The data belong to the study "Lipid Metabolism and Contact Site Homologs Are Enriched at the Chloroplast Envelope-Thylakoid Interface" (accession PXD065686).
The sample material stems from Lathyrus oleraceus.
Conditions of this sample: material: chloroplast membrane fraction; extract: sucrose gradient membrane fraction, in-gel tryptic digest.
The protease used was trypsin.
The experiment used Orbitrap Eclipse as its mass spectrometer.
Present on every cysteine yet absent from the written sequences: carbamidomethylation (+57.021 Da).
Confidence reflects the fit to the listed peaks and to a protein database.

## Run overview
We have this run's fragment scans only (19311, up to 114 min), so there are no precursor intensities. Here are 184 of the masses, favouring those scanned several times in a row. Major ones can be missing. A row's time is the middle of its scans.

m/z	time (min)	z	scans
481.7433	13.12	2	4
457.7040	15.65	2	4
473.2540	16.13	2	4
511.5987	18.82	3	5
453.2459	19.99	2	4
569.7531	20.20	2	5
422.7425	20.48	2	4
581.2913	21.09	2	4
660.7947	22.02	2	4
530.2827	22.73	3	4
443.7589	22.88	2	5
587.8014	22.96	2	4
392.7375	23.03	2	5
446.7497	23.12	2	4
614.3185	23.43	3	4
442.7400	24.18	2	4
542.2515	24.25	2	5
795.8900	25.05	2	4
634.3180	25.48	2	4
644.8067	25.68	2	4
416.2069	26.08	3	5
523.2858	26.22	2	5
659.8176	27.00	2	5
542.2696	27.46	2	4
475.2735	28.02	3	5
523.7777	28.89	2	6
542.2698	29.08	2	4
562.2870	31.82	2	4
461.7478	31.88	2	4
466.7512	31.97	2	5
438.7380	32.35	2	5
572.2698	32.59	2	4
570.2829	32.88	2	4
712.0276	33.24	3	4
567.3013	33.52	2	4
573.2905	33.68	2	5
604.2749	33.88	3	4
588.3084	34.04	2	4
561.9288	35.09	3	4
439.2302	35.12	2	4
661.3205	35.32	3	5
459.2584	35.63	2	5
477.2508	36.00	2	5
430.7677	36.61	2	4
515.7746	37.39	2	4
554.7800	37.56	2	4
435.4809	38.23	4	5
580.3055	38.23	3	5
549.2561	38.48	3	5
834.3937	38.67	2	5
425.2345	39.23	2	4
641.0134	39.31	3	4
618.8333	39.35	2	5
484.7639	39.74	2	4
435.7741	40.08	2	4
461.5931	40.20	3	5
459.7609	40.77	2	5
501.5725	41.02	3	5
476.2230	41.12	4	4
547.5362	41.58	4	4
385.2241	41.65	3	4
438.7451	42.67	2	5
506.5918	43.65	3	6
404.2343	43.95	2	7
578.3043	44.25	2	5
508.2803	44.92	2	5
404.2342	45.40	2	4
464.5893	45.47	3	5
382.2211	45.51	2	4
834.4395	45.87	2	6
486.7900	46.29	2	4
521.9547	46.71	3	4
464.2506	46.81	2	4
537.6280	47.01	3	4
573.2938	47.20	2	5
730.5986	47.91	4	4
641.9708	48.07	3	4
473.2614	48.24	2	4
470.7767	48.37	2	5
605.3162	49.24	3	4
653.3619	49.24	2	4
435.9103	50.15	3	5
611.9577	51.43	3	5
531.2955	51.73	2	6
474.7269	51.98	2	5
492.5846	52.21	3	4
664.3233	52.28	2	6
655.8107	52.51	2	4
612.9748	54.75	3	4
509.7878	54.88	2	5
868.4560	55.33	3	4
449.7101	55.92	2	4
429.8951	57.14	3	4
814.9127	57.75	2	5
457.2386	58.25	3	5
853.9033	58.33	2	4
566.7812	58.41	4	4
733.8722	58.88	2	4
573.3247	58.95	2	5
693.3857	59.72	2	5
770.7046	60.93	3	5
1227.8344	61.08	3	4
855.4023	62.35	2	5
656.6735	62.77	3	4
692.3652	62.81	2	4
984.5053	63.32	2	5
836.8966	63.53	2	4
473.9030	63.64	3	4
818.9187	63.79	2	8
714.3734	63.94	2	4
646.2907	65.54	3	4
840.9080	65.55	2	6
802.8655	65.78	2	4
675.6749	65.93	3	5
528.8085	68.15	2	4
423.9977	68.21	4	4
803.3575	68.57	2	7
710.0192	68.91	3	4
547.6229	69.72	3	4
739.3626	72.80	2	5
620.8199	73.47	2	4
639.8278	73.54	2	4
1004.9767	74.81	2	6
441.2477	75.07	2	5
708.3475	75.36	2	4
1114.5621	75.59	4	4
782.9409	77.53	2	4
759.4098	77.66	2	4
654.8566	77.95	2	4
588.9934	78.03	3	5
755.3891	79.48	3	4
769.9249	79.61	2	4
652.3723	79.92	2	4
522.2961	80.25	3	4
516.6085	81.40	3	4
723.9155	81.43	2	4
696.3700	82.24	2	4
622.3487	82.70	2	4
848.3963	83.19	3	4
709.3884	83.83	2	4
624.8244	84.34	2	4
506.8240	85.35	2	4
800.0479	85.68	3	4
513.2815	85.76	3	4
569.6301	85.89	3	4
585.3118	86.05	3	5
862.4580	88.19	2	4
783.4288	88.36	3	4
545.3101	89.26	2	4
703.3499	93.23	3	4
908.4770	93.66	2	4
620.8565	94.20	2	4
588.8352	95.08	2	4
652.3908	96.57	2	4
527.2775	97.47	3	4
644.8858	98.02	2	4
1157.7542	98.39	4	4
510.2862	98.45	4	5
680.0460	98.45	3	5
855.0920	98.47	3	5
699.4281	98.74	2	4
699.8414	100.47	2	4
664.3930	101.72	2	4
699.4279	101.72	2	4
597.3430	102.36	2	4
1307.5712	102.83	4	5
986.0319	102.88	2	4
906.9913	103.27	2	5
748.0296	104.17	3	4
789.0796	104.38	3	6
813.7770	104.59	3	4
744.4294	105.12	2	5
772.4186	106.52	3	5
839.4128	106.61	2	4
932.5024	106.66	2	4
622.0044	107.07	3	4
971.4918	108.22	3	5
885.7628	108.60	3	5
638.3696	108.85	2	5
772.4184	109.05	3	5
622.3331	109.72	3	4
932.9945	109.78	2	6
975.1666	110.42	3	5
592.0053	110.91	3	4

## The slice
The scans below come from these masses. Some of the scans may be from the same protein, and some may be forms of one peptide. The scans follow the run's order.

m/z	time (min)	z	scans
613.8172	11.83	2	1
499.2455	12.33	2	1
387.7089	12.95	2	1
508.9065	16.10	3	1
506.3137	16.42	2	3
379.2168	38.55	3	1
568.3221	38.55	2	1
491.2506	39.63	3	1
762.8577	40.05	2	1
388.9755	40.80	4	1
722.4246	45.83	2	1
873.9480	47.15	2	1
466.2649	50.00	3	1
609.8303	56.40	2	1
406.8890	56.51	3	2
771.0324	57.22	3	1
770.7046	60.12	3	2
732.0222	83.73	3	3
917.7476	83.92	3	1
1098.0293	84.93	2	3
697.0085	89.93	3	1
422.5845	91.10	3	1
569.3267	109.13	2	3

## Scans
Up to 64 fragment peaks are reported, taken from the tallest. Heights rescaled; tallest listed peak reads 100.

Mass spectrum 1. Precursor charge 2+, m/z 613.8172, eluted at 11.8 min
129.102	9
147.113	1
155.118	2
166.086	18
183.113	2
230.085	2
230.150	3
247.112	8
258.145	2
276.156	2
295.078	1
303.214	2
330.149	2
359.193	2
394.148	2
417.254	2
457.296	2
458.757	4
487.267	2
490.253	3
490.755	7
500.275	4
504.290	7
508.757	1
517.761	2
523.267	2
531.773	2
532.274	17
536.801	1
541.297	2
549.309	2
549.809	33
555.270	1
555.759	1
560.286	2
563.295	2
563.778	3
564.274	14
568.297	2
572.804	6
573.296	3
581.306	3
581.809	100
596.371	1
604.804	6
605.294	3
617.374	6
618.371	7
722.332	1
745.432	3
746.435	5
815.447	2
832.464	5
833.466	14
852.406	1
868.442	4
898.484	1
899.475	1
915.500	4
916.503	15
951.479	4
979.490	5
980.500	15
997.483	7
Explained peaks: y1 (147.113) | y2 (276.156) | y4 (490.253) | y7 (868.442) | y8 (997.483) | y9^2+ (563.295) | b2 (230.150) | b3 (359.193) | b8 (951.479) | y1-H2O (129.102) | y2-H2O (258.145)
Ranked matches:
1. TKESYKVDEK - highly likely
Further peaks fit a co-eluting peptide: VM(ox)M(ox)SQLSNRK, charge 2, m/z 613.31; its peaks: b2 (247.112) | y2 (303.214) | b3 (394.148) | y4 (504.290) | y5 (617.374) | y6 (745.432) | y7 (832.464)

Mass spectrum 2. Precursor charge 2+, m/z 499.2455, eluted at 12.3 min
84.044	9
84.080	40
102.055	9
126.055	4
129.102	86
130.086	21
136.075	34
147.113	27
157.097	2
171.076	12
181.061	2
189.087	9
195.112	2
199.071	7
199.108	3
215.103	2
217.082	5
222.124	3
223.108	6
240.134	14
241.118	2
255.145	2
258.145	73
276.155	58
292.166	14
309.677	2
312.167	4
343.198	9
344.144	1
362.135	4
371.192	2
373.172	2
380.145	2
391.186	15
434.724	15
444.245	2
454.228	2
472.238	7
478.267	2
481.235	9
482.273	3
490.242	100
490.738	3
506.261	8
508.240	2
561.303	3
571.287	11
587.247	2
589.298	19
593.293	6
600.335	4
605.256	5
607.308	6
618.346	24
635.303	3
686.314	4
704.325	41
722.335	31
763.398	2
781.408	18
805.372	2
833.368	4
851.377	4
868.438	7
Compared with scan 1, this peptide measures about 229.14 Da lighter. The peaks in common include that scan's y1, y2 and y7. Moved by the same mass: that scan's b8 to 722.335 (b6 here).
Explained peaks: y1 (147.113) | y2 (276.155) | y3 (391.186) | y5 (618.346) | y5^2+ (309.677) | y6 (781.408) | y7 (868.438) | y7^2+ (434.724) | b2 (217.082) | b3 (380.145) | b4 (508.240) | b5 (607.308) | b6 (722.335) | b7 (851.377) | y1-H2O (129.102) | y1-NH3 (130.086) | y2-H2O (258.145) | y3-H2O (373.172) | y4-H2O (472.238) | y5-H2O (600.335) | y6-H2O (763.398) | b2-H2O (199.071) | b3-H2O (362.135) | b5-H2O (589.298) | b6-H2O (704.325) | b7-H2O (833.368) | a1 (102.055) | a2 (189.087) | internal VD (215.103) | internal YK (292.166) | internal KVD (343.198) | internal VDE (344.144) | internal SYKV (478.267) | internal YKVD (506.261) | imm(E-H2O) (84.044) | imm(K-NH3) (84.080) | imm(Y) (136.075)
Ranked matches:
1. ESYKVDEK - almost certain

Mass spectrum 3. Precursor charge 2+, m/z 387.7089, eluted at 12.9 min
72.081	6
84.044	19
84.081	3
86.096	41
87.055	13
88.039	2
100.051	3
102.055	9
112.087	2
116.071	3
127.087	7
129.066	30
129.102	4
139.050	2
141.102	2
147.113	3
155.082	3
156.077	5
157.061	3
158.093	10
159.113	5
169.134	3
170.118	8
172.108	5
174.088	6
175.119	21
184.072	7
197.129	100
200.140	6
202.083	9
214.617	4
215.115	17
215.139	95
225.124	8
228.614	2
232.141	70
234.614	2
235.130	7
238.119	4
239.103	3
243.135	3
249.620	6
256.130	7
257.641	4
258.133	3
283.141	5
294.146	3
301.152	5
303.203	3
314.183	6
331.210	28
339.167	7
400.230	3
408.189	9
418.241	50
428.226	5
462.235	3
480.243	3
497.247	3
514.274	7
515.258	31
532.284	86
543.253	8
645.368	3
Explained peaks: y1 (175.119) | y2 (232.141) | y3 (331.210) | y4 (418.241) | y5 (532.284) | y6 (645.368) | b2 (243.135) | y1-NH3 (158.093) | y2-NH3 (215.115) | y3-NH3 (314.183) | y4-H2O (400.230) | y5-H2O (514.274) | y5-NH3 (515.258) | y5-H2O^2+ (257.641) | y5-NH3^2+ (258.133) | b2-H2O (225.124) | b3-H2O (339.167) | a1 (102.055) | a2 (215.139) | internal NS-CO (174.088) | internal NS-H2O (184.072) | internal NS (202.083) | internal NSV-H2O (283.141) | internal NSV (301.152) | imm(V) (72.081) | imm(E-H2O) (84.044) | imm(L/I) (86.096) | imm(N) (87.055) | imm(R-NH3) (112.087)
Ranked matches:
1. EINSVGR - almost certain

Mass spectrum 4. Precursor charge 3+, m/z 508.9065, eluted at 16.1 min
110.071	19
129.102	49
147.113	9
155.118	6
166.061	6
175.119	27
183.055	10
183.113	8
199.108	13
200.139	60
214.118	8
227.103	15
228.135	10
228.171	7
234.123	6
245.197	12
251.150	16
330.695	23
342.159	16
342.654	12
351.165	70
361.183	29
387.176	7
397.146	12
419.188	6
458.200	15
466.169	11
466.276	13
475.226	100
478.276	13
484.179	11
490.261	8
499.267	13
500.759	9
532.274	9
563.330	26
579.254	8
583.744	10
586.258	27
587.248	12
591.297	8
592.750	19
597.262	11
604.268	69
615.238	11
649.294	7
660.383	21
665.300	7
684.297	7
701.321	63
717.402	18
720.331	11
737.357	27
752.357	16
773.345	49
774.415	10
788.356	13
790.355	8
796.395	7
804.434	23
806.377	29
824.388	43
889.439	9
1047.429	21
Explained peaks: y1 (175.119) | y3 (361.183) | y4 (475.226) | y5 (604.268) | y6 (701.321) | y6^2+ (351.165) | y7 (788.356) | y10 (1047.429) | y11^2+ (592.750) | y12^2+ (649.294) | b2 (228.135) | b4 (478.276) | b7 (737.357) | b8 (824.388) | y4-NH3 (458.200) | y5-H2O (586.258) | y5-NH3 (587.248) | y6-NH3 (684.297) | y6-H2O^2+ (342.159) | y6-NH3^2+ (342.654) | y11-H2O^2+ (583.744) | b7-NH3 (720.331) | b8-H2O (806.377) | a2 (200.139) | a8 (796.395) | internal PE-CO (199.108) | internal PE (227.103) | internal IH (251.150) | internal HGSD (397.146) | imm(H) (110.071)
Ranked matches:
1. NIIHGSDSPENGER - almost certain
Further peaks fit a co-eluting peptide: VNSGPPPPPR, charge 2, m/z 509.28; its peaks: b2 (214.118) | y4 (466.276) | y5 (563.330) | y6 (660.383) | y7 (717.402) | y8 (804.434)

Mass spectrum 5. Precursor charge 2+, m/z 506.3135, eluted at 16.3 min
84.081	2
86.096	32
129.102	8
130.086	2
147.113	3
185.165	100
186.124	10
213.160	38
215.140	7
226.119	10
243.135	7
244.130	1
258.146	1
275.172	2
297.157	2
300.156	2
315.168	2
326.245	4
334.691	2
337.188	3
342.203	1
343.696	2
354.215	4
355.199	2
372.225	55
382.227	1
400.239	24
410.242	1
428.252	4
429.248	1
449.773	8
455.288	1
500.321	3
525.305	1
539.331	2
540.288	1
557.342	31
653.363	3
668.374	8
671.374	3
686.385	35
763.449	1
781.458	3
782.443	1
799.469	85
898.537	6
Explained peaks: y1 (147.113) | y2 (275.172) | y3 (372.225) | y4 (500.321) | y5 (557.342) | y6 (686.385) | y6^2+ (343.696) | y7 (799.469) | y7^2+ (400.239) | y8 (898.537) | y8^2+ (449.773) | b2 (213.160) | b3 (326.245) | b4 (455.288) | y1-H2O (129.102) | y1-NH3 (130.086) | y2-NH3 (258.146) | y3-H2O (354.215) | y3-NH3 (355.199) | y6-H2O (668.374) | y6-H2O^2+ (334.691) | y7-H2O (781.458) | y7-NH3 (782.443) | a2 (185.165) | internal GK (186.124) | internal LE-CO (215.140) | internal PQ (226.119) | internal LE (243.135) | internal EGK-H2O (297.157) | internal LEG (300.156) | internal EGK (315.168) | internal VLE (342.203) | internal LEGK (428.252) | imm(K-NH3) (84.081) | imm(L/I) (86.096)
Ranked matches:
1. LVLEGKPQK - almost certain

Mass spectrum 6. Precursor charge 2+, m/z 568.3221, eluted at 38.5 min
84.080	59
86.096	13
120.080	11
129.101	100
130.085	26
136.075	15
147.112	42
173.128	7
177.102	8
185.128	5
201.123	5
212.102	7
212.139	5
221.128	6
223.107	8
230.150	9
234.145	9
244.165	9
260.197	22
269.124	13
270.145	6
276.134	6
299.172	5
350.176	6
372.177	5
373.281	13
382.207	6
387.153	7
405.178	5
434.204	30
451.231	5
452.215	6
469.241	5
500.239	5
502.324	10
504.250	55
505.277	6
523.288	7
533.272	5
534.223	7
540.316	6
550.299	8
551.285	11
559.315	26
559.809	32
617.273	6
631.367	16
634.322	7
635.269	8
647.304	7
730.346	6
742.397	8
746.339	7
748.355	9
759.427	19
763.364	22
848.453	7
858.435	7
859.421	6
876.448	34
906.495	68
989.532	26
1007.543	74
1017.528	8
Explained peaks: y1 (147.112) | y2 (260.197) | y3 (373.281) | y4 (502.324) | y5 (631.367) | y6 (759.427) | y7 (906.495) | y8 (1007.543) | b2 (230.150) | b4 (505.277) | b5 (634.322) | b6 (763.364) | b7 (876.448) | b8 (989.532) | y1-H2O (129.101) | y1-NH3 (130.085) | y6-NH3 (742.397) | b2-H2O (212.139) | b6-NH3 (746.339) | b7-H2O (858.435) | b7-NH3 (859.421) | a7 (848.453) | precursor-H2O^2+ (559.315) | precursor-NH3^2+ (559.809) | internal FQ (276.134) | internal EEL (372.177) | internal QEE (387.153) | internal FQE (405.178) | internal QEEL (500.239) | internal FQEE (534.223) | imm(K-NH3) (84.080) | imm(L/I) (86.096) | imm(F) (120.080)
Ranked matches:
1. KTFQEELLK - almost certain

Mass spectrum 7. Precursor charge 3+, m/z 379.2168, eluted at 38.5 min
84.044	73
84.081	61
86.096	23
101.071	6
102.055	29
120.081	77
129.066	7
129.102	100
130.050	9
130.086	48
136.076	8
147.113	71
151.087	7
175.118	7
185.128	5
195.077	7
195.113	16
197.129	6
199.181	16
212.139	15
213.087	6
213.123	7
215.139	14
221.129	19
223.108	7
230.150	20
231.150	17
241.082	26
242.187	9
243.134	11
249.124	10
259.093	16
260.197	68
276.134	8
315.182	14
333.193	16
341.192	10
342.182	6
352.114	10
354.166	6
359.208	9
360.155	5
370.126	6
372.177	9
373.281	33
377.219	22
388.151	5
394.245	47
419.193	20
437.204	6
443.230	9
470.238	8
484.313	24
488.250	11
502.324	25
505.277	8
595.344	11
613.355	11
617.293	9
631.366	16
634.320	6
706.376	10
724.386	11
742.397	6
The same neutral mass as scan 6, at another charge and at about the same time. The peaks in common include that scan's b2, b4, b5, y1, y2, y3, y4 and y5.
Explained peaks: y1 (147.113) | y2 (260.197) | y3 (373.281) | y4 (502.324) | y5 (631.366) | b2 (230.150) | b3 (377.219) | b4 (505.277) | b5 (634.320) | y1-H2O (129.102) | y1-NH3 (130.086) | y2-H2O (242.187) | y4-H2O (484.313) | y5-H2O (613.355) | y6-NH3 (742.397) | b2-H2O (212.139) | b2-NH3 (213.123) | b3-H2O (359.208) | b4-NH3 (488.250) | b5-NH3 (617.293) | internal EL-CO (215.139) | internal TF-CO (221.129) | internal EE-H2O (241.082) | internal EL (243.134) | internal TF (249.124) | internal EE (259.093) | internal FQ (276.134) | internal EEL-H2O (354.166) | internal EEL (372.177) | imm(E-H2O) (84.044) | imm(K-NH3) (84.081) | imm(L/I) (86.096) | imm(Q) (101.071) | imm(E) (102.055) | imm(F) (120.081)
Ranked matches:
1. KTFQEELLK - almost certain

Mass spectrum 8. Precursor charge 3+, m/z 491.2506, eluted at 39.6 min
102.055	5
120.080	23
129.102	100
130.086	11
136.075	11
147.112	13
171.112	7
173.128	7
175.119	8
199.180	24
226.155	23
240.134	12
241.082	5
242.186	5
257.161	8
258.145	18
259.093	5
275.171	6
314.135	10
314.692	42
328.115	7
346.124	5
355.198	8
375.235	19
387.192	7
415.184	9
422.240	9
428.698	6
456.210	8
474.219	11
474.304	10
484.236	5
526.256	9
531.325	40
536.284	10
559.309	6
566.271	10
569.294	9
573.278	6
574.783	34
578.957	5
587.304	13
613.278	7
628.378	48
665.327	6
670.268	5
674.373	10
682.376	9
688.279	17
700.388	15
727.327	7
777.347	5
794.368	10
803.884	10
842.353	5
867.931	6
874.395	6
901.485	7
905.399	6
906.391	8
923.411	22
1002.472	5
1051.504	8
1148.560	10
Explained peaks: y1 (175.119) | y3 (375.235) | y4 (474.304) | y5 (531.325) | y6 (628.378) | y6^2+ (314.692) | b4 (355.198) | y2-NH3 (257.161) | b10-H2O (923.411) | a2 (129.102) | a3 (226.155) | internal GVT-H2O (240.134) | internal GVT (258.145) | internal PTD (314.135) | internal PTDT (415.184)
Ranked matches:
1. GVPTDTTGDPGVTVR - almost certain
Further peaks fit a co-eluting peptide: LIKEESLPKEEENFQK, charge 4, m/z 491.01; its peaks: y1 (147.112) | y2 (275.171) | y3 (422.240) | y4 (536.284) | y5 (665.327) | b6 (700.388) | y6 (794.368) | y8 (1051.504) | y9 (1148.560)

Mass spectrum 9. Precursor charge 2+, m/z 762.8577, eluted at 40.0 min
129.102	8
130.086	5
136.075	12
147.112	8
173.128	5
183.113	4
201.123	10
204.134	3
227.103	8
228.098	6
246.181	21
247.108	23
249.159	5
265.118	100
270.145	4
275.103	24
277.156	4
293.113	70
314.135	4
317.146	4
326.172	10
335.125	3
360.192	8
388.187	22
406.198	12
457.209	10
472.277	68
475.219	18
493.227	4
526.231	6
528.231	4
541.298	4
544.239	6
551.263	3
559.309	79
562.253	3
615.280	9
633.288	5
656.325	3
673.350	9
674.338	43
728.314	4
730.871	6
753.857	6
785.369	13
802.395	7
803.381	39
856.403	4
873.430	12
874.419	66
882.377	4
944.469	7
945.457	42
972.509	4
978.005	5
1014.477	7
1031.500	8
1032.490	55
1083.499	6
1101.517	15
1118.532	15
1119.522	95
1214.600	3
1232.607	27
Explained peaks: y1 (147.112) | y2 (246.181) | y4 (472.277) | y5 (559.309) | y6 (674.338) | y7 (803.381) | y8 (874.419) | y9 (945.457) | y10 (1032.490) | y11 (1119.522) | y12 (1232.607) | b2 (293.113) | b3 (406.198) | b4 (493.227) | y1-H2O (129.102) | y1-NH3 (130.086) | y5-H2O (541.298) | y6-H2O (656.325) | y7-H2O (785.369) | y8-H2O (856.403) | y10-H2O (1014.477) | y11-H2O (1101.517) | y11-H2O^2+ (551.263) | y12-H2O (1214.600) | b2-H2O (275.103) | b3-H2O (388.187) | b4-H2O (475.219) | b5-H2O (562.253) | b6-H2O (633.288) | a2 (265.118) | precursor-H2O^2+ (753.857) | internal LS-CO (173.128) | internal LS-H2O (183.113) | internal LS (201.123) | internal PE (227.103) | internal YL-CO (249.159) | internal YL (277.156) | internal SPE (314.135) | internal SSAA (317.146) | internal PEV (326.172) | imm(Y) (136.075)
Ranked matches:
1. EYLSSAAEN(deam)SPEVK - almost certain

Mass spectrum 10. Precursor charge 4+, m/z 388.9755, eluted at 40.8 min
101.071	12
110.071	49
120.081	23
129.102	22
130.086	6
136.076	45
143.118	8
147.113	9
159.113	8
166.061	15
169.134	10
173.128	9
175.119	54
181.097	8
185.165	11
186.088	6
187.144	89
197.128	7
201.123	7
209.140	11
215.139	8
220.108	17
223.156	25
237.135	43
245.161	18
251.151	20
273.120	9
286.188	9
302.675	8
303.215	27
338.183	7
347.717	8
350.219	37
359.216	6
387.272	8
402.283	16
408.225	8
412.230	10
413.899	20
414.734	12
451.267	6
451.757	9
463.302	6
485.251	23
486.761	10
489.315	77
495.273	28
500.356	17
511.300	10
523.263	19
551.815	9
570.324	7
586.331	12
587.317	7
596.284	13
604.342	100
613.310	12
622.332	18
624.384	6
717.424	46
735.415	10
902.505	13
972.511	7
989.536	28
Explained peaks: y1 (175.119) | y2 (303.215) | y3 (402.283) | y4 (489.315) | y4^2+ (245.161) | y5 (604.342) | y5^2+ (302.675) | y6 (717.424) | y6^2+ (359.216) | y8 (902.505) | y8^2+ (451.757) | y9 (989.536) | y9^2+ (495.273) | y10^2+ (551.815) | y11^3+ (413.899) | b2 (215.139) | b4 (451.267) | y2-NH3 (286.188) | y5-H2O (586.331) | y5-NH3 (587.317) | y7-NH3^2+ (414.734) | y9-NH3 (972.511) | y9-NH3^2+ (486.761) | b2-H2O (197.128) | a2 (187.144) | internal IS-CO (173.128) | internal GQ (186.088) | internal IS (201.123) | internal VH-CO (209.140) | internal HI-CO (223.156) | internal VH (237.135) | internal HI (251.151) | internal SGQ (273.120) | internal HIS (338.183) | internal LVH (350.219) | internal LVHI (463.302) | imm(Q) (101.071) | imm(H) (110.071)
Ranked matches:
1. TLVHISGQLDSVKR - almost certain

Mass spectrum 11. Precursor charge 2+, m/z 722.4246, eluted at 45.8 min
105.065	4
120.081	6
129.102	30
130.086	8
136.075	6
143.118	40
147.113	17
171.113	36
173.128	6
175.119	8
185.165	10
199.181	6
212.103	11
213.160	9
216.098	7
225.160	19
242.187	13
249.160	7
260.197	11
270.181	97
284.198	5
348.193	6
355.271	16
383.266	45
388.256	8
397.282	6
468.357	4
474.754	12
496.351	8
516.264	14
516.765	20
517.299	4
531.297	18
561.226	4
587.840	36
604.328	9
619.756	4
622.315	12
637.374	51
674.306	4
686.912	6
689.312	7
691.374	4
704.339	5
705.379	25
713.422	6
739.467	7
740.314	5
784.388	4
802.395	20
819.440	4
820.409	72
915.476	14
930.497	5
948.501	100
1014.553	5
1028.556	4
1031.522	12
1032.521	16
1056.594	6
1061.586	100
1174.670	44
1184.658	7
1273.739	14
Explained peaks: y1 (147.113) | y2 (260.197) | y3 (388.256) | y4 (517.299) | y5 (604.328) | y6 (705.379) | y7 (820.409) | y8 (948.501) | y8^2+ (474.754) | y9 (1061.586) | y9^2+ (531.297) | y10 (1174.670) | y10^2+ (587.840) | y11 (1273.739) | y11^2+ (637.374) | y12^2+ (686.912) | b2 (171.113) | b3 (270.181) | b4 (383.266) | b5 (496.351) | b7 (739.467) | b10 (1056.594) | b11 (1184.658) | y1-H2O (129.102) | y1-NH3 (130.086) | y7-H2O (802.395) | y8-H2O (930.497) | a2 (143.118) | a3 (242.187) | a4 (355.271) | a5 (468.357) | precursor-H2O^2+ (713.422) | internal VI-CO (185.165) | internal VI (213.160)
Ranked matches:
1. AVVILKDTSEQLK - almost certain

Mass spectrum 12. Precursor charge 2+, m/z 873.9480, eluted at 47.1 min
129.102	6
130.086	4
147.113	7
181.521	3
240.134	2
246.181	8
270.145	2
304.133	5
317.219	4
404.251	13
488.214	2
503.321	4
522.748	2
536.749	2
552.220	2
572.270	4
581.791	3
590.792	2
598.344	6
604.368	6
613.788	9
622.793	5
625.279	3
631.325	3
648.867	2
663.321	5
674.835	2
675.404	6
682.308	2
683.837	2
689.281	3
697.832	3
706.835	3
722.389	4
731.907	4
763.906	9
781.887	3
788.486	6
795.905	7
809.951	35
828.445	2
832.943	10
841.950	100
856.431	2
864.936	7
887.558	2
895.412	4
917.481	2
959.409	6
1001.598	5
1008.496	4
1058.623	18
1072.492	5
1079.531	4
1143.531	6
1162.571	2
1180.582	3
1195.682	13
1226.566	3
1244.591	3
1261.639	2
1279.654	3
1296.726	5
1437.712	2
Explained peaks: y1 (147.113) | y2 (246.181) | y3 (317.219) | y4 (404.251) | y5 (503.321) | y6 (604.368) | y7 (675.404) | y8 (788.486) | y9 (887.558) | y10 (1001.598) | y11 (1058.623) | y12 (1195.682) | y12^2+ (598.344) | y13 (1296.726) | y13^2+ (648.867) | y14^2+ (722.389) | y15^2+ (795.905) | b3 (304.133) | b5 (552.220) | b6 (689.281) | b9 (959.409) | b10 (1072.492) | b10^2+ (536.749) | b11 (1143.531) | b11^2+ (572.270) | b12 (1244.591) | b12^2+ (622.793) | y1-NH3 (130.086) | y15-CH4SO^2+ (763.906) | b3-CH4SO (240.134) | b5-CH4SO (488.214) | b6-CH4SO (625.279) | b9-CH4SO (895.412) | b10-CH4SO (1008.496) | b11-CH4SO (1079.531) | b12-CH4SO (1180.582) | b12-H2O (1226.566) | b12-H2O^2+ (613.788) | b13-CH4SO (1279.654) | b13-H2O^2+ (663.321) | b14-H2O^2+ (706.835) | b15-CH4SO (1437.712) | a2 (129.102) | precursor-CH4SO^2+ (841.950) | precursor-H2O^2+ (864.936)
Ranked matches:
1. GVM(ox)M(ox)THGNVLATVSAVK - almost certain

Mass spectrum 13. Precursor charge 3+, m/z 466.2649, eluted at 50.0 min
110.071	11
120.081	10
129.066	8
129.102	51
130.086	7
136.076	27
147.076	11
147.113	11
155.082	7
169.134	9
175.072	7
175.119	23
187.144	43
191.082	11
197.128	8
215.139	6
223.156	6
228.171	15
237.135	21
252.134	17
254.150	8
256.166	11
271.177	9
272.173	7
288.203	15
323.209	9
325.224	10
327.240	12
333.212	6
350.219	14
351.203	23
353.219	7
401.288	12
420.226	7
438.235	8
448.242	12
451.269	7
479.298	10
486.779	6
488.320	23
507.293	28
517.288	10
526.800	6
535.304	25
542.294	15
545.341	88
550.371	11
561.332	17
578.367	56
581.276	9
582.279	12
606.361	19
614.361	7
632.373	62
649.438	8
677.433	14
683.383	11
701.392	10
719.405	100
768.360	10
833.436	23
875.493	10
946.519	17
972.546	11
Relative to scan 10, this peptide measures about 156.10 Da lighter. Recurring here: that scan's b2 and b4. Shifted by that mass: scan 10's y2 to 147.113 (y1 here), y4 to 333.212 (y3 here), y5 to 448.242 (y4 here), y6 to 561.332 (y5 here), y9 to 833.436 (y8 here).
Explained peaks: y1 (147.113) | y3 (333.212) | y4 (448.242) | y5 (561.332) | y8 (833.436) | y9 (946.519) | y10^2+ (542.294) | b2 (215.139) | b4 (451.269) | y1-H2O (129.102) | y1-NH3 (130.086) | b2-H2O (197.128) | a2 (187.144) | imm(H) (110.071)
Ranked matches:
1. TLVHISGQLDSVK - almost certain
Further peaks fit a co-eluting peptide: VKVPPGVSSGSILR, charge 3, m/z 465.95; its peaks: y1 (175.119) | b2 (228.171) | y2 (288.203) | b3 (327.240) | y3 (401.288) | y4 (488.320) | y5 (545.341) | b6 (578.367) | y6 (632.373) | b7 (677.433) | y7 (719.405) | y9 (875.493) | y10 (972.546)

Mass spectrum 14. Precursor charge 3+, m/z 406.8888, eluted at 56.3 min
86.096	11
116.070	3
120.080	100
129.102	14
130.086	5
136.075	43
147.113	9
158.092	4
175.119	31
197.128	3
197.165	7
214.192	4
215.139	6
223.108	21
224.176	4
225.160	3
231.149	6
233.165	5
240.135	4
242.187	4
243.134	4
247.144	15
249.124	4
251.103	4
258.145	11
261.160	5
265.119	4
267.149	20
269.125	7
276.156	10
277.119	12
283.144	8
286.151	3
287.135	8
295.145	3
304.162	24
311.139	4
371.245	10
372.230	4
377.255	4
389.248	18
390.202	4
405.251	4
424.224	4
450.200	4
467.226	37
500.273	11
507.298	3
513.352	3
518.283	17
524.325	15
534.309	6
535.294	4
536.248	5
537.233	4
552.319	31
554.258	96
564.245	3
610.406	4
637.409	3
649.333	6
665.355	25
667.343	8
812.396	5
Explained peaks: y1 (175.119) | y2 (304.162) | y3 (467.226) | y4 (554.258) | y5 (667.343) | b2 (242.187) | b4 (552.319) | y1-NH3 (158.092) | y2-H2O (286.151) | y2-NH3 (287.135) | y3-NH3 (450.200) | y4-H2O (536.248) | y4-NH3 (537.233) | y5-H2O (649.333) | y6-H2O (812.396) | b2-H2O (224.176) | b2-NH3 (225.160) | b3-H2O (371.245) | b3-NH3 (372.230) | b4-H2O (534.309) | b4-NH3 (535.294) | a2 (214.192) | a4 (524.325) | internal SY-CO (223.108) | internal LF-CO (233.165) | internal SY (251.103) | internal LF (261.160) | internal FY-CO (283.144) | internal FY (311.139) | internal LFY (424.224) | imm(L/I) (86.096) | imm(F) (120.080) | imm(Y) (136.075)
Ranked matches:
1. KLFYLSYER - almost certain

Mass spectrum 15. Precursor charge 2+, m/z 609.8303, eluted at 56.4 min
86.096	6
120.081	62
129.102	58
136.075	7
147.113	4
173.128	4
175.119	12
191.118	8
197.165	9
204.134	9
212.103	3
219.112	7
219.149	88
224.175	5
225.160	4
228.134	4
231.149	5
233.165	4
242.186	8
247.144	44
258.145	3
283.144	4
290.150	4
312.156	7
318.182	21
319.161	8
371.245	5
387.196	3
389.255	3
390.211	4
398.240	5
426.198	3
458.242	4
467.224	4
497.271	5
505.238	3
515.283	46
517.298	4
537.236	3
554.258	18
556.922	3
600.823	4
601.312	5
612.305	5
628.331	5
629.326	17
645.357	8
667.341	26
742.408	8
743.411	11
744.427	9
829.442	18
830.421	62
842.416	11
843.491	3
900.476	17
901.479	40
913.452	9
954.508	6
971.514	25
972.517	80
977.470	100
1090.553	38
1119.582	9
The same neutral mass as scan 14, in a different charge state and at about the same time. Shared peaks include that scan's b2, y1, y3, y4 and y5.
Explained peaks: y1 (175.119) | y3 (467.224) | y4 (554.258) | y5 (667.341) | y7 (977.470) | y8 (1090.553) | b2 (242.186) | b3 (389.255) | b2-H2O (224.175) | b2-NH3 (225.160) | b3-H2O (371.245) | precursor-H2O^2+ (600.823) | precursor-NH3^2+ (601.312) | imm(L/I) (86.096) | imm(F) (120.081) | imm(Y) (136.075)
Ranked matches:
1. KLFYLSYER - almost certain

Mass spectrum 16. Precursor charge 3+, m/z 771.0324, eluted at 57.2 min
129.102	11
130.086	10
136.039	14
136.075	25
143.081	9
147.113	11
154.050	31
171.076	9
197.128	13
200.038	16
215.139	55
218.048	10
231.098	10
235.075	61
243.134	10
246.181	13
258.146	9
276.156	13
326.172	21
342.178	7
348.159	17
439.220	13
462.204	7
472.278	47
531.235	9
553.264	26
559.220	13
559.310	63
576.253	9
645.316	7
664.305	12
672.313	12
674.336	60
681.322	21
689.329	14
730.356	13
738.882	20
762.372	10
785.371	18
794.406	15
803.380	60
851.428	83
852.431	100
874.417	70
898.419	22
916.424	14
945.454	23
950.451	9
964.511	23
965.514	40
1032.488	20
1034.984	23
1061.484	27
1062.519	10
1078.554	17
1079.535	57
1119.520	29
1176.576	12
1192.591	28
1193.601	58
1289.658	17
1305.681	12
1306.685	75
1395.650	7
Compared with scan 9, the neutral mass is about 786.37 Da heavier. The peaks in common include scan 9's y4, y5, y6, y7, y8, y9, y10 and y11.
Explained peaks: y1 (147.113) | y2 (246.181) | y4 (472.278) | y5 (559.310) | y6 (674.336) | y7 (803.380) | y8 (874.417) | y9 (945.454) | y10 (1032.488) | y11 (1119.520) | y19^2+ (1034.984) | b2 (243.134) | b8 (916.424) | y1-H2O (129.102) | y1-NH3 (130.086) | y7-H2O (785.371) | y13-H2O^2+ (689.329) | b3-H2O (326.172) | b8-H2O (898.419) | b9-H2O (1061.484) | a2 (215.139) | internal AA (143.081) | internal TE (231.098) | internal KE (258.146) | imm(Y) (136.075)
Ranked matches:
1. EITEEGKEYLSSAAEN(deam)SPEVK - almost certain

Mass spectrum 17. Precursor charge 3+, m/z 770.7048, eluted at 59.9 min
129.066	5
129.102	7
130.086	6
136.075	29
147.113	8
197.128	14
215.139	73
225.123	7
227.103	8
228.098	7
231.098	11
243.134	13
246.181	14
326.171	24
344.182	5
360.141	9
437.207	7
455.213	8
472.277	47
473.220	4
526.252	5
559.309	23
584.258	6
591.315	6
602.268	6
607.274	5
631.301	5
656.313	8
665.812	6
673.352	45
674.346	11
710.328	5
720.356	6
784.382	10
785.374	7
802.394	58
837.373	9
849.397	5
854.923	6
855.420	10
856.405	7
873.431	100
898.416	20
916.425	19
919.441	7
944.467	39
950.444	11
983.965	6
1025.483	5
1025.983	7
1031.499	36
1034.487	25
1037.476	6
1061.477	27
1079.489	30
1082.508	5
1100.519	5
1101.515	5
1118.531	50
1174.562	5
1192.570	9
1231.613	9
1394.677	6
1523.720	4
Relative to scan 16, this peptide measures about 0.98 Da lighter. Recurring here: scan 16's b2, b8, y1, y2, y4 and y5. Shifted by that mass: that scan's y6 to 673.352, y7 to 802.394, y8 to 873.431, y9 to 944.467, y10 to 1031.499.
Explained peaks: y1 (147.113) | y2 (246.181) | y4 (472.277) | y5 (559.309) | y6 (673.352) | y7 (802.394) | y8 (873.431) | y9 (944.467) | y10 (1031.499) | y11 (1118.531) | y12 (1231.613) | y13 (1394.677) | y14 (1523.720) | y16^2+ (854.923) | y17^2+ (919.441) | y18^2+ (983.965) | y18^3+ (656.313) | y19^2+ (1034.487) | b2 (243.134) | b3 (344.182) | b4 (473.220) | b5 (602.268) | b8 (916.425) | b9 (1079.489) | b10 (1192.570) | b20^2+ (1082.508) | y1-H2O (129.102) | y1-NH3 (130.086) | y7-H2O (784.382) | y7-NH3 (785.374) | y8-H2O (855.420) | y8-NH3 (856.405) | y11-H2O (1100.519) | y11-NH3 (1101.515) | y19-H2O^2+ (1025.483) | y19-NH3^2+ (1025.983) | b2-H2O (225.123) | b3-H2O (326.171) | b4-H2O (455.213) | b5-H2O (584.258) | b8-H2O (898.416) | b9-H2O (1061.477) | b10-H2O (1174.562) | b11-H2O^2+ (631.301) | a2 (215.139) | internal PE (227.103) | internal TE (231.098) | internal TEE (360.141) | imm(Y) (136.075)
Ranked matches:
1. EITEEGKEYLSSAAENSPEVK - almost certain

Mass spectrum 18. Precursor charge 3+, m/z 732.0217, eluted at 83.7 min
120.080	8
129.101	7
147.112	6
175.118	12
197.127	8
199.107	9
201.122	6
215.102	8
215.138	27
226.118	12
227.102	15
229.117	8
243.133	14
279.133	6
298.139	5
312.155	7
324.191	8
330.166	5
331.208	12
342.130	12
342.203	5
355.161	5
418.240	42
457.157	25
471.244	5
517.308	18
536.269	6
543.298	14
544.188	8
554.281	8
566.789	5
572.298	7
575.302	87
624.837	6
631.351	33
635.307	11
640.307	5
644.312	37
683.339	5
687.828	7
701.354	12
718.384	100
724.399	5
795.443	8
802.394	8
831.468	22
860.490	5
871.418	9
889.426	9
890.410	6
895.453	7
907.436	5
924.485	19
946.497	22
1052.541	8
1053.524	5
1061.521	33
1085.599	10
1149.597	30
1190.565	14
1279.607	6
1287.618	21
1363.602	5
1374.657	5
Explained peaks: y1 (175.118) | y3 (331.208) | y4 (418.240) | y5 (517.308) | y6 (631.351) | y7 (718.384) | y8 (831.468) | y9 (946.497) | y10 (1061.521) | y11 (1190.565) | y12 (1287.618) | y12^2+ (644.312) | y13 (1374.657) | y13^2+ (687.828) | b2 (243.133) | b3 (342.203) | b4 (471.244) | b5 (572.298) | b8 (907.436) | b12 (1363.602) | y12-H2O^2+ (635.307) | b3-H2O (324.191) | b5-H2O (554.281) | b6-H2O (701.354) | b7-H2O (802.394) | b8-H2O (889.426) | a2 (215.138) | internal PE-CO (199.107) | internal LS (201.122) | internal PE (227.102) | internal VE (229.117) | internal VET-H2O (312.155) | internal VET (330.166) | internal PED (342.130) | internal PEDD (457.157) | imm(F) (120.080)
Ranked matches:
1. EIVETFTSPEDDLSNVSGVR - almost certain

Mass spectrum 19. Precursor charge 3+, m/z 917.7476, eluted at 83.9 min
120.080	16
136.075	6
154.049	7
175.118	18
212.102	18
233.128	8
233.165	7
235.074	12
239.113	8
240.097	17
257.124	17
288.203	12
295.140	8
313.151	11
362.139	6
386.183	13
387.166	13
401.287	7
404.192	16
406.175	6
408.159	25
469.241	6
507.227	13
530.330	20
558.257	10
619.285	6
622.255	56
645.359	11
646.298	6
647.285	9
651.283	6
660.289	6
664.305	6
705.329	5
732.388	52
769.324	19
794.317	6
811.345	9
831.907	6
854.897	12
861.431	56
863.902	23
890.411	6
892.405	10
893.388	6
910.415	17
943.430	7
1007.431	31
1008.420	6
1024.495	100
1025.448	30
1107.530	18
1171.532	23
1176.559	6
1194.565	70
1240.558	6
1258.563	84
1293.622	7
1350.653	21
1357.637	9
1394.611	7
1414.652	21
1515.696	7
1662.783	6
Explained peaks: y1 (175.118) | y2 (288.203) | y3 (401.287) | y4 (530.330) | y5 (645.359) | y6 (732.388) | y7 (861.431) | y8 (1024.495) | y9 (1171.532) | y10 (1258.563) | y11 (1357.637) | y12 (1414.652) | y13 (1515.696) | y15^2+ (863.902) | b2 (257.124) | b3 (404.192) | b5 (664.305) | b6 (811.345) | b7 (910.415) | b8 (1025.448) | b12 (1394.611) | y9-CH4SO (1107.530) | y10-CH4SO (1194.565) | y10-H2O (1240.558) | y12-CH4SO (1350.653) | y15-CH4SO^2+ (831.907) | y15-H2O^2+ (854.897) | b2-H2O (239.113) | b2-NH3 (240.097) | b3-H2O (386.183) | b3-NH3 (387.166) | b5-H2O (646.298) | b5-NH3 (647.285) | b6-NH3 (794.317) | b7-H2O (892.405) | b7-NH3 (893.388) | b8-H2O (1007.431) | b8-NH3 (1008.420) | internal PN (212.102) | internal SM(ox) (235.074) | internal PNT-H2O (295.140) | internal PNT (313.151) | internal M(ox)VD (362.139) | internal PYM(ox) (408.159) | internal PNTGV (469.241) | internal PYM(ox)V (507.227) | internal PYM(ox)VD (622.255) | imm(F) (120.080) | imm(Y) (136.075)
Ranked matches:
1. QQFPYM(ox)VDPNTGVSM(ox)YESDEIIR - almost certain

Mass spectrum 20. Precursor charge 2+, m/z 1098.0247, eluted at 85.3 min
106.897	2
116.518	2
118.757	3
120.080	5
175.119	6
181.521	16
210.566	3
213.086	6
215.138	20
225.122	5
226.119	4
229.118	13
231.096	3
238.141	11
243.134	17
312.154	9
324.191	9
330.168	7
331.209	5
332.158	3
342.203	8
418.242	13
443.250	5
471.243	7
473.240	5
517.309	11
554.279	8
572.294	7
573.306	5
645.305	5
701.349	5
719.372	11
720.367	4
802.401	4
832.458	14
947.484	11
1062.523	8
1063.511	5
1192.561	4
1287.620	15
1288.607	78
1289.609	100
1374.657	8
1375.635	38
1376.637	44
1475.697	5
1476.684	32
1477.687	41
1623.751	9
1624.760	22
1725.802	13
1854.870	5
Compared with scan 18, the neutral mass is about 0.99 Da heavier. Recurring here: that scan's b2, b3, b4, b5, y1, y3, y4 and y5. Shifted by that mass: scan 18's y8 to 832.458, y9 to 947.484, y10 to 1062.523, y12 to 1288.607, y13 to 1375.635.
Explained peaks: y1 (175.119) | y3 (331.209) | y4 (418.242) | y5 (517.309) | y8 (832.458) | y9 (947.484) | y10 (1062.523) | y12 (1288.607) | y13 (1375.635) | y15 (1623.751) | b2 (243.134) | b3 (342.203) | b4 (471.243) | b5 (572.294) | b6 (719.372) | b13 (1476.684) | b2-H2O (225.122) | b3-H2O (324.191) | b5-H2O (554.279) | b6-H2O (701.349) | b7-H2O (802.401) | a2 (215.138) | a4 (443.250) | internal ET-H2O (213.086) | internal VE (229.118) | internal ET (231.096) | internal VET-H2O (312.154) | internal VET (330.168) | imm(F) (120.080) | y12 M+1 (1289.609) | y13 M+1 (1376.637) | b13 M+1 (1477.687)
Ranked matches:
1. EIVETFTSPEDDLSN(deam)VSGVR - highly likely

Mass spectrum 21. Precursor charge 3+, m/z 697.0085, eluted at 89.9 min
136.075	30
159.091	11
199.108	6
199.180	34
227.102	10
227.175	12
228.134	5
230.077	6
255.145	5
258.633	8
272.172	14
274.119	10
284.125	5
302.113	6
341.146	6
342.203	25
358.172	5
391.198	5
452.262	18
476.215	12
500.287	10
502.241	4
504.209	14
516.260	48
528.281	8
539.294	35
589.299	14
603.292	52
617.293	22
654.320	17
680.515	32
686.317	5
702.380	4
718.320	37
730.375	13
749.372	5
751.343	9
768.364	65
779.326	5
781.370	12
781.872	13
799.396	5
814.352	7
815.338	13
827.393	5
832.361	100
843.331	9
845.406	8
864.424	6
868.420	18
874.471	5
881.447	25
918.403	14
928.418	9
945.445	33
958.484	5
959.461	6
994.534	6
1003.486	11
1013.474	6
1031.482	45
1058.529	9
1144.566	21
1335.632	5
Explained peaks: y2 (272.172) | y4 (516.260) | y4^2+ (258.633) | y5 (603.292) | y6 (718.320) | y7 (832.361) | y8 (945.445) | y9 (1058.529) | y12 (1335.632) | y14^2+ (781.370) | b2 (227.175) | b3 (342.203) | b4 (528.281) | b8 (868.420) | b9 (1031.482) | b10 (1144.566) | y2-NH3 (255.145) | y4-CH4SO (452.262) | y5-CH4SO (539.294) | y6-CH4SO (654.320) | y7-CH4SO (768.364) | y7-H2O (814.352) | y7-NH3 (815.338) | y8-CH4SO (881.447) | y8-NH3 (928.418) | y9-CH4SO (994.534) | y14-CH4SO^2+ (749.372) | b9-H2O (1013.474) | a2 (199.180) | a4 (500.287) | a9 (1003.486) | internal PE-CO (199.108) | internal PE (227.102) | internal IN (228.134) | internal ND (230.077) | internal DW-CO (274.119) | internal PEG (284.125) | internal DW (302.113) | internal PEGG (341.146) | internal GGYL (391.198) | internal PEGGY (504.209) | internal PEGGYL (617.293) | imm(Y) (136.075) | imm(W) (159.091) | y14^2+ M+1 (781.872)
Ranked matches:
1. LIDWPEGGYLINDSPM(ox)PR - almost certain

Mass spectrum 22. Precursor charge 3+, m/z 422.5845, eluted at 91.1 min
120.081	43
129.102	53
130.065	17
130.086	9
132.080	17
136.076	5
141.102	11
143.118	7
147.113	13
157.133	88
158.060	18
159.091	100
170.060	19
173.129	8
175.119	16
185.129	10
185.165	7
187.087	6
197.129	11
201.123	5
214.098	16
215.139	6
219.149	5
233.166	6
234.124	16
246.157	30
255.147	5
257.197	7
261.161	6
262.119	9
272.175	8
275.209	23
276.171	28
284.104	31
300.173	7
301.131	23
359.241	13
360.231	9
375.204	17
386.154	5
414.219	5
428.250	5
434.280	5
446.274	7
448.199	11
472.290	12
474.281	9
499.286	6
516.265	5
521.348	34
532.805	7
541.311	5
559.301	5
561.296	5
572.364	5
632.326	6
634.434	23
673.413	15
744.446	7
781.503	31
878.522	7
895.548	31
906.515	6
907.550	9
Explained peaks: y1 (147.113) | y2 (275.209) | y4 (521.348) | y5 (634.434) | y6 (781.503) | y7 (895.548) | y8^2+ (541.311) | b2 (185.129) | b5 (632.326) | y1-H2O (129.102) | y1-NH3 (130.086) | y2-H2O (257.197) | y7-NH3 (878.522) | y8-NH3^2+ (532.805) | a2 (157.133) | internal FL-CO (233.166) | internal NF-CO (234.124) | internal FL (261.161) | internal NF (262.119) | internal LW-CO (272.175) | internal FK (276.171) | internal LW (300.173) | internal WN (301.131) | internal FLV (360.231) | internal NFL (375.204) | internal LWN (414.219) | internal WNF (448.199) | imm(F) (120.081) | imm(W) (159.091)
Ranked matches:
1. ALWNFLVFKK - almost certain

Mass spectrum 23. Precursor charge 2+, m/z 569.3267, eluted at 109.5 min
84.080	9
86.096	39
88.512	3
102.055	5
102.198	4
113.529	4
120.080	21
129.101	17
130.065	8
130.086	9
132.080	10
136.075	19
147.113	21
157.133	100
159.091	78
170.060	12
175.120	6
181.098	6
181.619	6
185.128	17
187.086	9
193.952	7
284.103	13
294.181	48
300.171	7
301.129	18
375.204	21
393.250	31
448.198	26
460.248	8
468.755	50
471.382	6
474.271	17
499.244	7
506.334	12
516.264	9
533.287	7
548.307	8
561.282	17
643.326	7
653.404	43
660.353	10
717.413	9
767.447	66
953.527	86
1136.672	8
Relative to scan 22, this peptide measures about 128.09 Da lighter. Shared peaks include scan 22's b2 and y1. Shifted by that mass: that scan's y4 to 393.250 (y3 here), y5 to 506.334 (y4 here), y6 to 653.404 (y5 here), y7 to 767.447 (y6 here).
Explained peaks: y1 (147.113) | y2 (294.181) | y3 (393.250) | y4 (506.334) | y5 (653.404) | y6 (767.447) | y7 (953.527) | b2 (185.128) | y1-H2O (129.101) | y1-NH3 (130.086) | y7-NH3^2+ (468.755) | a2 (157.133) | internal LW (300.171) | internal WN (301.129) | internal NFL (375.204) | internal WNF (448.198) | internal NFLV (474.271) | internal LWNF (561.282) | imm(K-NH3) (84.080) | imm(L/I) (86.096) | imm(F) (120.080) | imm(W) (159.091)
Ranked matches:
1. ALWNFLVFK - almost certain

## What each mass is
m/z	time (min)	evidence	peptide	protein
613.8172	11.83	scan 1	TKESYKVDEK	Long chain acyl-CoA synthetase 9 (A0A9D5A3T3)
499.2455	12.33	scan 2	ESYKVDEK	Long chain acyl-CoA synthetase 9 (A0A9D5A3T3)
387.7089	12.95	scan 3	EINSVGR	Protein FATTY ACID EXPORT 3, chloroplastic (A0A9D4XY60)
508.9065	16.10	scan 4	NIIHGSDSPENGER	NDPK2
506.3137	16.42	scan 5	LVLEGKPQK	Protein FATTY ACID EXPORT 3, chloroplastic (A0A9D4XY60)
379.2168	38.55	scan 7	KTFQEELLK	Long chain acyl-CoA synthetase 9 (A0A9D5A3T3)
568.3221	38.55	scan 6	KTFQEELLK	Long chain acyl-CoA synthetase 9 (A0A9D5A3T3)
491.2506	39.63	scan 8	GVPTDTTGDPGVTVR	Long chain acyl-CoA synthetase 9 (A0A9D5A3T3)
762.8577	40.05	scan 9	EYLSSAAEN(deam)SPEVK	Protein FATTY ACID EXPORT 3, chloroplastic (A0A9D4XY60)
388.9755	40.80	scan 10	TLVHISGQLDSVKR	Long chain acyl-CoA synthetase 9 (A0A9D5A3T3)
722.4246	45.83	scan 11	AVVILKDTSEQLK	Protein FATTY ACID EXPORT 3, chloroplastic (A0A9D4XY60)
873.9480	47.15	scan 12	GVM(ox)M(ox)THGNVLATVSAVK	Long chain acyl-CoA synthetase 9 (A0A9D5A3T3)
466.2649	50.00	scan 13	TLVHISGQLDSVK	Long chain acyl-CoA synthetase 9 (A0A9D5A3T3)
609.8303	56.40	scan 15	KLFYLSYER	Long chain acyl-CoA synthetase 9 (A0A9D5A3T3)
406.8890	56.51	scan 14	KLFYLSYER	Long chain acyl-CoA synthetase 9 (A0A9D5A3T3)
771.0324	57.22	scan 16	EITEEGKEYLSSAAEN(deam)SPEVK	Protein FATTY ACID EXPORT 3, chloroplastic (A0A9D4XY60)
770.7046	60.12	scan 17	EITEEGKEYLSSAAENSPEVK	Protein FATTY ACID EXPORT 3, chloroplastic (A0A9D4XY60)
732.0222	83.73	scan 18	EIVETFTSPEDDLSNVSGVR	Protein FATTY ACID EXPORT 3, chloroplastic (A0A9D4XY60)
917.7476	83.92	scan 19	QQFPYM(ox)VDPNTGVSM(ox)YESDEIIR	GST N-terminal domain-containing protein (A0A9D4W6H8)
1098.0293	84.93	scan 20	EIVETFTSPEDDLSN(deam)VSGVR	Protein FATTY ACID EXPORT 3, chloroplastic (A0A9D4XY60)
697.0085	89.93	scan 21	LIDWPEGGYLINDSPM(ox)PR	Long chain acyl-CoA synthetase 9 (A0A9D5A3T3)
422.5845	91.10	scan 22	ALWNFLVFKK	Long chain acyl-CoA synthetase 9 (A0A9D5A3T3)
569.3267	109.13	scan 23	ALWNFLVFK	Long chain acyl-CoA synthetase 9 (A0A9D5A3T3)

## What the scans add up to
- Scans 1, 2, 6, 7, 8, 10, 12, 13, 14, 15, 21, 22 and 23: 11 peptides of Long chain acyl-CoA synthetase 9 (KIW84_061175, A0A9D5A3T3). These scans cover residues 27-41, 190-203, 264-280, 375-383, 401-410, 482-499, 520-529 and 682-690 of its 694 residues.
- Scans 3, 5, 9, 11, 16, 17, 18 and 20: 6 peptides of Protein FATTY ACID EXPORT 3, chloroplastic (KIW84_033921, A0A9D4XY60). These scans cover residues 120-132, 148-188, 262-268 and 289-297 of its 307 residues.